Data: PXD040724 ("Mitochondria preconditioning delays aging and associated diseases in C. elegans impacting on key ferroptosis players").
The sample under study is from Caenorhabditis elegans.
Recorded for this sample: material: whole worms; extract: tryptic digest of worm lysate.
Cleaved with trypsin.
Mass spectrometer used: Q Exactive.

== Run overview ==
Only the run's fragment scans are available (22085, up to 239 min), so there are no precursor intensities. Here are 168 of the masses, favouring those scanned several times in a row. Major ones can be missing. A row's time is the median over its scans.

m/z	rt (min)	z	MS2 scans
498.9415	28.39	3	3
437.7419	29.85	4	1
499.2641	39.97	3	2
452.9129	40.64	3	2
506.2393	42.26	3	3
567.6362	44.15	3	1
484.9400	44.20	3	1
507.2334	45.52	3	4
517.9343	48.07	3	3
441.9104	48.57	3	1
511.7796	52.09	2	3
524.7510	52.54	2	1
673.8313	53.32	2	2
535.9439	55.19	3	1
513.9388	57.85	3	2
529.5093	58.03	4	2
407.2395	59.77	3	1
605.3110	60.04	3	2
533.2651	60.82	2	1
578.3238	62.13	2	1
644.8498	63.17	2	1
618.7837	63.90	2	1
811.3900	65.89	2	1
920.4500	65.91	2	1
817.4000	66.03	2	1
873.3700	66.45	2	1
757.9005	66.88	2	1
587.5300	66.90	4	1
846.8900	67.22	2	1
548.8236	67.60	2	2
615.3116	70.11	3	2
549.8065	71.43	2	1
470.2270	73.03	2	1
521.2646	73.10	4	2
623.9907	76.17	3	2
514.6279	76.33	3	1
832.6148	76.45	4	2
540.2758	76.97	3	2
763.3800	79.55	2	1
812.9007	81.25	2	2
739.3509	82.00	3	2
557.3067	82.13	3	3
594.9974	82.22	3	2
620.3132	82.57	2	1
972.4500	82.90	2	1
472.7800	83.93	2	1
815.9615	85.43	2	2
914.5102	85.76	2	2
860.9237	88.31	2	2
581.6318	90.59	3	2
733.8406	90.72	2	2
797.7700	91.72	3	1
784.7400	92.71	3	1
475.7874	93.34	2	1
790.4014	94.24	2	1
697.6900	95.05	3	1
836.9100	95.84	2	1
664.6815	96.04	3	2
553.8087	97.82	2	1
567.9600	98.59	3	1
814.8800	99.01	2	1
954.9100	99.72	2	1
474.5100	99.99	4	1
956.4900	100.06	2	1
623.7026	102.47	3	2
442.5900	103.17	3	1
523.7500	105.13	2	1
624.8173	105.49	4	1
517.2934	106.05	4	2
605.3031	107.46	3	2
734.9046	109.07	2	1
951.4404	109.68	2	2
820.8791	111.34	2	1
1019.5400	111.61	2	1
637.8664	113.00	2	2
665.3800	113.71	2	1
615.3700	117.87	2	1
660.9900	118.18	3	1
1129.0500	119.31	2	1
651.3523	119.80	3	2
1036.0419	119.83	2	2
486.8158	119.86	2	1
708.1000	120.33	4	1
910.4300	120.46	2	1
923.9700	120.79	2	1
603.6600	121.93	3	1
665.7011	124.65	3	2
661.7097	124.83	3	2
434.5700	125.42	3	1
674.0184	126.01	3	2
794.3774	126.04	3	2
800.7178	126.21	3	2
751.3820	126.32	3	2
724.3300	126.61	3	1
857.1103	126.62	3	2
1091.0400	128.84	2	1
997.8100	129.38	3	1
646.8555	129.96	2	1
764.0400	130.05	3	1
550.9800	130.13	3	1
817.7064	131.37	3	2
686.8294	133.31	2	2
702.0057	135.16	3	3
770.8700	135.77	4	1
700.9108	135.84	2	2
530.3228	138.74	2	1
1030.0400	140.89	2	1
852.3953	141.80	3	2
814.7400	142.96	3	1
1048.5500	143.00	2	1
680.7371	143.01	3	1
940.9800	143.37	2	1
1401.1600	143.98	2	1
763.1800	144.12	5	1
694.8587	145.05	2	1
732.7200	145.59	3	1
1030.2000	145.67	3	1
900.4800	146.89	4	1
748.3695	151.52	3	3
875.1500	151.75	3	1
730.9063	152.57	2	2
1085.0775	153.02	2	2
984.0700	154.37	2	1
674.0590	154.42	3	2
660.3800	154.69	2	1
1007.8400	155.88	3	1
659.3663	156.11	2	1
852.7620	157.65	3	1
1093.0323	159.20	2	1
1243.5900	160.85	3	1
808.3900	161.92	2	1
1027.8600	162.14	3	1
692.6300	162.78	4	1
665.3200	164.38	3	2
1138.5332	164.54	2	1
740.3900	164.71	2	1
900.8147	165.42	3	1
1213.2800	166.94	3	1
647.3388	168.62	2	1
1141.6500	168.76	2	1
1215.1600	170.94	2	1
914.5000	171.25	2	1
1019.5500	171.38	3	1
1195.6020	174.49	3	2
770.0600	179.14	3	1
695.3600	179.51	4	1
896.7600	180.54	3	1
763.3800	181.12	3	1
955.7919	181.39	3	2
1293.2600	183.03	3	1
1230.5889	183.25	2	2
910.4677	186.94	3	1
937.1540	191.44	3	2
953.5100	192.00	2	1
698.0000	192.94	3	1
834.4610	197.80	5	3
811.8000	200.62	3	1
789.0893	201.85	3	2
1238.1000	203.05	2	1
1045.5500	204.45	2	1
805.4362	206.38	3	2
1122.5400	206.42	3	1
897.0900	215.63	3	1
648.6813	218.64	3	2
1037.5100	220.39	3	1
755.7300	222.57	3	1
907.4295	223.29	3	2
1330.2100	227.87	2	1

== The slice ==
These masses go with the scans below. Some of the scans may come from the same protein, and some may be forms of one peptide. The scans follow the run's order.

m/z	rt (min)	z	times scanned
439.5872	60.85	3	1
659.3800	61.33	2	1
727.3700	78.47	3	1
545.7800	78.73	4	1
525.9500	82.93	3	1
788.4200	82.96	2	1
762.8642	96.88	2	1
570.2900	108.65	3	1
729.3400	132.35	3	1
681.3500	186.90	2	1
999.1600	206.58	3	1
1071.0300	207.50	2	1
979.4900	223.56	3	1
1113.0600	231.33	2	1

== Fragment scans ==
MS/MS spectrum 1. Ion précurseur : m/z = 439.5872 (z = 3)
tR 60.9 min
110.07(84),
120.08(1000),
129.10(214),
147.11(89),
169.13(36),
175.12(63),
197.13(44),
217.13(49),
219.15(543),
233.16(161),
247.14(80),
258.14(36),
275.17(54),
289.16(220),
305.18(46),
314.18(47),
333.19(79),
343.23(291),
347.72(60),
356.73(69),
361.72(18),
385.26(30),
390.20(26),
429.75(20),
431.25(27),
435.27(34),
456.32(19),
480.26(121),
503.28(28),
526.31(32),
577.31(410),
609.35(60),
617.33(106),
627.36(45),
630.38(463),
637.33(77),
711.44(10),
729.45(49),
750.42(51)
Assigned peaks:
m/z 175.12: y(1)
m/z 333.19: y(3)
m/z 480.26: y(4)
m/z 577.31: y(5)
m/z 289.16: y(5) 2+
m/z 526.31: b(4)
m/z 627.36: b(5)
m/z 314.18: b(5) 2+
m/z 609.35: b(5)-H2O
m/z 305.18: b(5)-H2O 2+
m/z 361.72: b(6)-H2O 2+
m/z 110.07: immonium H
m/z 120.08: immonium F
Proposed sequence: KLFHTIPFGTR
Confidence in the match: 99%
Other candidates: none
Probable second peptide in the scan: FVSSLPVK (2+, m/z 438.76): y(1) 147.11, b(2) 247.14, y(3) 343.23, y(4) 456.32, y(6) 630.38, y(7) 729.45

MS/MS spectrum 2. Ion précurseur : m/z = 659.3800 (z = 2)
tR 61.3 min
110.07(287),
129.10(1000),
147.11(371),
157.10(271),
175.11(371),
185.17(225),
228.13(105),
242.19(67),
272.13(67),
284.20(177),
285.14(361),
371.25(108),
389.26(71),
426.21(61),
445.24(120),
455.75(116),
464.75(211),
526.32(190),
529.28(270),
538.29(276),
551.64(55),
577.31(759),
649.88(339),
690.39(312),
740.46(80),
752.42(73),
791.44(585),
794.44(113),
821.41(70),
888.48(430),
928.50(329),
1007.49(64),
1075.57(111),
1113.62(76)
Assigned peaks:
m/z 577.31: y(5)
m/z 690.39: y(6)
m/z 791.44: y(7)
m/z 928.50: y(8)
m/z 464.75: y(8) 2+
m/z 1075.57: y(9)
m/z 538.29: y(9) 2+
m/z 242.19: b(2)
m/z 389.26: b(3)
m/z 526.32: b(4)
m/z 740.46: b(6)
m/z 455.75: y(8)-H2O 2+
m/z 529.28: y(9)-H2O 2+
m/z 371.25: b(3)-H2O
m/z 649.88: p-H2O 2+
m/z 285.14: int(FH)
m/z 110.07: immonium H
Proposed sequence: KLFHTIPFGTR as its M+1 isotope
Confidence in the match: 99%
Other candidates: none

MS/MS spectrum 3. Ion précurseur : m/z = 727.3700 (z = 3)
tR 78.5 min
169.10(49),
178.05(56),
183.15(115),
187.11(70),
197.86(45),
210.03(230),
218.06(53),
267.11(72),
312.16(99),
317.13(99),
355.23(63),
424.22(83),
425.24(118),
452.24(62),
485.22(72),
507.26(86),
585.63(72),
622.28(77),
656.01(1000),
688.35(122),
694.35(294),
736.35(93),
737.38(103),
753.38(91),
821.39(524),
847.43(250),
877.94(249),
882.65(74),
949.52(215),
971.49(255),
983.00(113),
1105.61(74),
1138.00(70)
Assigned peaks:
m/z 507.26: y(4)
m/z 622.28: y(5)
m/z 847.43: y(7)
m/z 424.22: y(7) 2+
m/z 688.35: y(13) 2+
m/z 821.39: y(15) 2+
m/z 877.94: y(16) 2+
m/z 983.00: y(18) 2+
m/z 312.16: b(3)
m/z 425.24: b(4)
m/z 187.11: a(2)
Proposed sequence: VDPIIHELEGGTAPKDVC(cam)TK as its M+1 isotope
Confidence in the match: 90%
Other candidates: none

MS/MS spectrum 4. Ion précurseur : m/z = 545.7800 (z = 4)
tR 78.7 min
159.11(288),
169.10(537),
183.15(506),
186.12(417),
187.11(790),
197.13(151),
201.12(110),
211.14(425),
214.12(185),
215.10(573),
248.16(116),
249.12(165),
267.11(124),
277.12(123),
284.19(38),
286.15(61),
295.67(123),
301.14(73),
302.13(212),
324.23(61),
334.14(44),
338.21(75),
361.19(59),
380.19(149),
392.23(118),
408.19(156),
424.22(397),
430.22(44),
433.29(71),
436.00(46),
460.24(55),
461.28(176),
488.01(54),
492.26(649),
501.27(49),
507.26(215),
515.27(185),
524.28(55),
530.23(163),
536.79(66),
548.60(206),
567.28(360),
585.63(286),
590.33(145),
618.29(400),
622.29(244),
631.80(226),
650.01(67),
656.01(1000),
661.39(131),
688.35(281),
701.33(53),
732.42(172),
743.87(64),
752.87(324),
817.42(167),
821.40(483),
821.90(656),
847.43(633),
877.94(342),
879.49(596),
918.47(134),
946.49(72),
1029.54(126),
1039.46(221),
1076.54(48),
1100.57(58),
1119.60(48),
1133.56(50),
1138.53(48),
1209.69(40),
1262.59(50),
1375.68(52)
Assigned peaks:
m/z 248.16: y(2)
m/z 408.19: y(3)
m/z 507.26: y(4)
m/z 622.29: y(5)
m/z 847.43: y(7)
m/z 424.22: y(7) 2+
m/z 918.47: y(8)
m/z 1076.54: y(10)
m/z 1133.56: y(11)
m/z 567.28: y(11) 2+
m/z 631.80: y(12) 2+
m/z 1375.68: y(13)
m/z 688.35: y(13) 2+
m/z 752.87: y(14) 2+
m/z 821.40: y(15) 2+
m/z 877.94: y(16) 2+
m/z 585.63: y(16) 3+
m/z 215.10: b(2)
m/z 743.87: y(14)-H2O 2+
m/z 187.11: a(2)
m/z 324.23: int(PII)
m/z 380.19: int(IHE)
m/z 461.28: int(PIIH)
m/z 590.33: int(PIIHE)
m/z 701.33: int(PKDVC(cam)T)
m/z 821.90: y(15) 2+ 13C
Proposed sequence: VDPIIHELEGGTAPKDVC(cam)TK as its M+1 isotope
Confidence in the match: 99%
Other candidates: none

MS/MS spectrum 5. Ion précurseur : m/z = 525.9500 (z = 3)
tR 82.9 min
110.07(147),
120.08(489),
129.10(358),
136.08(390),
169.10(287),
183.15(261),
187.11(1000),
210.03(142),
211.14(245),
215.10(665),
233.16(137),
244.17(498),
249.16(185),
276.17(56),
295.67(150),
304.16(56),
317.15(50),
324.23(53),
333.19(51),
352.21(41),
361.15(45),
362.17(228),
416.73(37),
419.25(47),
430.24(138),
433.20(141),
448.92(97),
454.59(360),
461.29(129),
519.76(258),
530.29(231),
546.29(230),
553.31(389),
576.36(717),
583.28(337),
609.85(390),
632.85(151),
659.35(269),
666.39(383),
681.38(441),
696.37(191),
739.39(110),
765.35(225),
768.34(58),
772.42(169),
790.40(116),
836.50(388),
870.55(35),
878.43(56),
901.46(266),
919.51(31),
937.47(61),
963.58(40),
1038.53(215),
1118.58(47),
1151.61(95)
Assigned peaks:
m/z 244.17: y(2)
m/z 530.29: y(6)
m/z 772.42: y(8)
m/z 901.46: y(9)
m/z 1038.53: y(10)
m/z 519.76: y(10) 2+
m/z 1151.61: y(11)
m/z 632.85: y(12) 2+
m/z 681.38: y(13) 2+
m/z 454.59: y(13) 3+
m/z 215.10: b(2)
m/z 129.10: y(1)-H2O
m/z 187.11: a(2)
m/z 324.23: int(PII)
m/z 461.29: int(PIIH)
m/z 110.07: immonium H
Proposed sequence: VDPIIHELEGGTAPK
Confidence in the match: 99%
Other candidates: none

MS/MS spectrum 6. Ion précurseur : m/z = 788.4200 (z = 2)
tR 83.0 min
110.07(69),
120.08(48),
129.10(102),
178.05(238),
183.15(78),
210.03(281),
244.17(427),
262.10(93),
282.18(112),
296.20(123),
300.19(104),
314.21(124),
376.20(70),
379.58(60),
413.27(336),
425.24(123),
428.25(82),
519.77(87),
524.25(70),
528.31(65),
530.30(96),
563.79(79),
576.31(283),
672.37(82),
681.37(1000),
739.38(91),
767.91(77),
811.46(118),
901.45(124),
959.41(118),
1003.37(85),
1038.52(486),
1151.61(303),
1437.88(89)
The same neutral mass as scan 5, in a different charge state and at about the same time. The peaks in common include that scan's y(2), y(6), y(10), y(10) 2+, y(11) and y(13) 2+.
Assigned peaks:
m/z 244.17: y(2)
m/z 530.30: y(6)
m/z 1038.52: y(10)
m/z 519.77: y(10) 2+
m/z 1151.61: y(11)
m/z 576.31: y(11) 2+
m/z 681.37: y(13) 2+
m/z 425.24: b(4)
m/z 129.10: y(1)-H2O
m/z 672.37: y(13)-H2O 2+
m/z 110.07: immonium H
Proposed sequence: VDPIIHELEGGTAPK
Confidence in the match: 90%
Other candidates: none

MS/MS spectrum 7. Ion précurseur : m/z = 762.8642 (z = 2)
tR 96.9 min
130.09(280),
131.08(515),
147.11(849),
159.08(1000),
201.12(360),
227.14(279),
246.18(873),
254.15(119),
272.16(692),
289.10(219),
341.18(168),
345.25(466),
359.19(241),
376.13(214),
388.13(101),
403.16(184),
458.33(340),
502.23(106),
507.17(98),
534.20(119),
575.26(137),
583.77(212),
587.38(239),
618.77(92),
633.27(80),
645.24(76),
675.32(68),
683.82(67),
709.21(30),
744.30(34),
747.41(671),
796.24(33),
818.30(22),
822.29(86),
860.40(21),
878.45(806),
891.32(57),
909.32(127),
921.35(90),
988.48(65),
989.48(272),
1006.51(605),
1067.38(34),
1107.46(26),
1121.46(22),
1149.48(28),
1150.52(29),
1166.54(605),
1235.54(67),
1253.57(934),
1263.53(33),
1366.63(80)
Assigned peaks:
m/z 147.11: y(1)
m/z 246.18: y(2)
m/z 345.25: y(3)
m/z 458.33: y(4)
m/z 587.38: y(5)
m/z 747.41: y(6)
m/z 878.45: y(7)
m/z 1006.51: y(8)
m/z 1166.54: y(9)
m/z 583.77: y(9) 2+
m/z 1253.57: y(10)
m/z 159.08: b(2)
m/z 272.16: b(3)
m/z 359.19: b(4)
m/z 130.09: y(1)-NH3
m/z 989.48: y(8)-NH3
m/z 575.26: y(9)-NH3 2+
m/z 618.77: y(10)-NH3 2+
m/z 254.15: b(3)-H2O
m/z 341.18: b(4)-H2O
m/z 131.08: a(2)
m/z 201.12: int(LS)
m/z 289.10: int(C(cam)Q)
m/z 376.13: int(SC(cam)Q)
m/z 403.16: int(C(cam)EL)
m/z 502.23: int(C(cam)ELV)
m/z 507.17: int(SC(cam)QM)
m/z 534.20: int(MC(cam)EL)
Proposed sequence: SALSC(cam)QMC(cam)ELVVK
Confidence in the match: 99%
Other candidates: none

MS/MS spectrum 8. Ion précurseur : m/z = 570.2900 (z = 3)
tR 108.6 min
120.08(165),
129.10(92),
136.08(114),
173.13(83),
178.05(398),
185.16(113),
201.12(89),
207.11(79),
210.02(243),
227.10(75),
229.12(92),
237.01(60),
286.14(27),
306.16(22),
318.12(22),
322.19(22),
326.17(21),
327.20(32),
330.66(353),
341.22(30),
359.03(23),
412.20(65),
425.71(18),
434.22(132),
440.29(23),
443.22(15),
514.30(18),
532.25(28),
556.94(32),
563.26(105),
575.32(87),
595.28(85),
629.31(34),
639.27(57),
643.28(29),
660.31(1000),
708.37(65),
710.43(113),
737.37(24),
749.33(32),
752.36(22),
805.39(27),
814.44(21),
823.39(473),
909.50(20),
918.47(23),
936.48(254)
Assigned peaks:
m/z 434.22: y(3)
m/z 563.26: y(4)
m/z 660.31: y(5)
m/z 330.66: y(5) 2+
m/z 322.19: b(3)
m/z 595.28: b(6)
m/z 708.37: b(7)
m/z 823.39: b(8)
m/z 412.20: b(8) 2+
m/z 936.48: b(9)
m/z 318.12: y(2)-NH3
m/z 643.28: y(5)-NH3
m/z 805.39: b(8)-H2O
m/z 918.47: b(9)-H2O
m/z 201.12: int(LD-CO)
m/z 227.10: int(PE)
m/z 229.12: int(LD)
m/z 326.17: int(PEV)
Proposed sequence: ALHDSALDLIPEVC(cam)R
Confidence in the match: 90%
Other candidates: none

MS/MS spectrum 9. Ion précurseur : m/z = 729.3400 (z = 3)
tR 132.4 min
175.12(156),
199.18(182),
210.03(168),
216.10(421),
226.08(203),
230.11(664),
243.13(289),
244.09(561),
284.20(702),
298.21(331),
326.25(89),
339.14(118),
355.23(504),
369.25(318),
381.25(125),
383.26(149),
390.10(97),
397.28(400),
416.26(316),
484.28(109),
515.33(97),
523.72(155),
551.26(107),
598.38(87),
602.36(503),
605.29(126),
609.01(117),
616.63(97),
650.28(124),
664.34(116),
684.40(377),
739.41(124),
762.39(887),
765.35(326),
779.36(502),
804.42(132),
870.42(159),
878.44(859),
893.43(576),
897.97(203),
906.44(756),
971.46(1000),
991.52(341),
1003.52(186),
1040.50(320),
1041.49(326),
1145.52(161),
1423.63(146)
Assigned peaks:
m/z 175.12: y(1)
m/z 416.26: y(3)
m/z 515.33: y(4)
m/z 602.36: y(5)
m/z 762.39: y(6)
m/z 893.43: y(7)
m/z 1040.50: y(8)
m/z 870.42: y(14) 2+
m/z 971.46: y(16) 2+
m/z 244.09: b(2)
m/z 523.72: b(9) 2+
m/z 1145.52: b(10)
m/z 1423.63: b(12)
m/z 226.08: b(2)-H2O
m/z 216.10: a(2)
m/z 1041.49: y(8) 13C
Proposed sequence: NEMASRPMEVFMC(cam)SVLQR as its M+1 isotope
Confidence in the match: 99%
Other candidates: none

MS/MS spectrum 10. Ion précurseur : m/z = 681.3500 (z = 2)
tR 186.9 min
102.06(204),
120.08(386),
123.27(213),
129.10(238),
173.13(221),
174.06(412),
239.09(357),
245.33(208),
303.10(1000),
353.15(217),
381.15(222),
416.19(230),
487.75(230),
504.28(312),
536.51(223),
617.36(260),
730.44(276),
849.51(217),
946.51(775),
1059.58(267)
Assigned peaks:
m/z 504.28: y(4)
m/z 617.36: y(5)
m/z 730.44: y(6)
m/z 946.51: y(8)
m/z 174.06: b(1)
m/z 303.10: b(2)
m/z 416.19: b(3)
m/z 102.06: immonium E
Proposed sequence: (ac)-MELSELIEVTR
Confidence in the match: 99%
Other candidates: none

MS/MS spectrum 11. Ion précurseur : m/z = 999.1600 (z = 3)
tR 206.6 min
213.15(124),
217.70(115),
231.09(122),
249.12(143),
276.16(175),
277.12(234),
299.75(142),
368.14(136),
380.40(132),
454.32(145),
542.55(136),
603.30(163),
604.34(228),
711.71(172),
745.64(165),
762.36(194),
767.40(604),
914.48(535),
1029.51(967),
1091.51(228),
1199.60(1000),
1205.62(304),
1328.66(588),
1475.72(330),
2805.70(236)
Assigned peaks: no assignments
Proposed sequence: unidentified

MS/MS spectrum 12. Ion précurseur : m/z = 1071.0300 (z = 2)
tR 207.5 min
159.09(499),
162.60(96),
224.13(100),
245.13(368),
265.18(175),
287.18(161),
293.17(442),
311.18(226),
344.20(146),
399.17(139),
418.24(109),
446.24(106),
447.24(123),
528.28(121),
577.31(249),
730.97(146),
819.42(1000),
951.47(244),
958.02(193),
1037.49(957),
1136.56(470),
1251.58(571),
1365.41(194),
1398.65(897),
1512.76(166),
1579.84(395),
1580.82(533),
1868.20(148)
Assigned peaks:
m/z 819.42: y(7)
m/z 1037.49: y(9)
m/z 1136.56: y(10)
m/z 1251.58: y(11)
m/z 1398.65: y(12)
m/z 528.28: b(4)
m/z 245.13: int(MI)
m/z 159.09: immonium W
Proposed sequence: LVWETLFDVSMPMTAMIR as its M+1 isotope
Confidence in the match: 90%
Other candidates: none

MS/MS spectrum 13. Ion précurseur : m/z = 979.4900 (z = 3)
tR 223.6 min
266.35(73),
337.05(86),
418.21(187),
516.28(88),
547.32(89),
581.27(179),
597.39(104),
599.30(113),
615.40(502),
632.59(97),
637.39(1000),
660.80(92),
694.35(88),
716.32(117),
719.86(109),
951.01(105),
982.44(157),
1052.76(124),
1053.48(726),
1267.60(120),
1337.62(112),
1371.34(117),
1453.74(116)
Assigned peaks:
m/z 418.21: y(3)
m/z 581.27: y(4)
m/z 694.35: y(5)
m/z 982.44: y(7)
m/z 1053.48: y(8)
m/z 1337.62: y(11)
m/z 599.30: b(6)
m/z 660.80: y(11)-NH3 2+
Proposed sequence: VGQAGWLSSVAASLEAAANVAQC(cam)IYNER as its M+1 isotope
Confidence in the match: 90%
Other candidates: none

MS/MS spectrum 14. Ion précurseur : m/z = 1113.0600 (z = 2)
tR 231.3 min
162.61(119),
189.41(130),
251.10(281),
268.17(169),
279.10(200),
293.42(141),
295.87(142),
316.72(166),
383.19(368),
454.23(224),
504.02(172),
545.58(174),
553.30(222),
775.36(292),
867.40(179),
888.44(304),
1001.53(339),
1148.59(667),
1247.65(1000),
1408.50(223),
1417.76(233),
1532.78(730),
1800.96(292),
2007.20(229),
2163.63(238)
Assigned peaks:
m/z 775.36: y(7)
m/z 888.44: y(8)
m/z 1001.53: y(9)
m/z 1148.59: y(10)
m/z 1247.65: y(11)
m/z 1417.76: y(13)
m/z 1532.78: y(14)
m/z 279.10: b(2)
m/z 251.10: a(2)
m/z 268.17: int(PAV)
m/z 383.19: int(PAVD)
m/z 454.23: int(PAVDA)
m/z 553.30: int(PAVDAV)
Proposed sequence: DYFPAVDAVVFLIDVADAER
Confidence in the match: 90%
Other candidates: none

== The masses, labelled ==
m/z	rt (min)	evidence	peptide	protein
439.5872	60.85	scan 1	KLFHTIPFGTR	spp-5
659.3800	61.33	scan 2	KLFHTIPFGTR as its M+1 isotope	spp-5
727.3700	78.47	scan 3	VDPIIHELEGGTAPKDVC(cam)TK as its M+1 isotope	spp-5
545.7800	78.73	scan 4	VDPIIHELEGGTAPKDVC(cam)TK as its M+1 isotope	spp-5
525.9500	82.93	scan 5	VDPIIHELEGGTAPK	spp-5
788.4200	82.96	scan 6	VDPIIHELEGGTAPK	spp-5
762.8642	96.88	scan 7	SALSC(cam)QMC(cam)ELVVK	spp-5
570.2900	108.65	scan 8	ALHDSALDLIPEVC(cam)R	rop-1
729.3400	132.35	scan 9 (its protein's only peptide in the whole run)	NEMASRPMEVFMC(cam)SVLQR as its M+1 isotope	sar-1 (rests on one peptide)
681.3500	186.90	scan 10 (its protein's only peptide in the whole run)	(ac)-MELSELIEVTR	mtm-9 (rests on one peptide)
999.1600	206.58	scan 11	not assigned	-
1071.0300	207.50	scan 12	LVWETLFDVSMPMTAMIR as its M+1 isotope	rop-1
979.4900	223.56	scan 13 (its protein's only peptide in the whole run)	VGQAGWLSSVAASLEAAANVAQC(cam)IYNER as its M+1 isotope	mtm-9 (rests on one peptide)
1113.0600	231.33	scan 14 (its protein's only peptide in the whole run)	DYFPAVDAVVFLIDVADAER	sar-1 (rests on one peptide)

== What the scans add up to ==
- Scans 1, 2, 3, 4, 5, 6 and 7: 4 peptides of Saposin B-type domain-containing protein (spp-5, Q86FL8). These scans cover residues 24-36, 59-69 and 79-98 of its 103 residues.
- Scans 8 and 12: 2 peptides of RNA-binding protein RO60 (rop-1, Q27274). These scans cover residues 172-186 and 372-389 of its 643 residues.
- Scans 9 and 14: 2 peptides of Small COPII coat GTPase SAR1 (sar-1, Q23445). These scans cover residues 84-103 and 162-179 of its 193 residues.
- Scans 10 and 13: 2 peptides of Myotubularin-related protein 9 (mtm-9, Q965W9). These scans cover residues 1-11 and 309-336 of its 569 residues.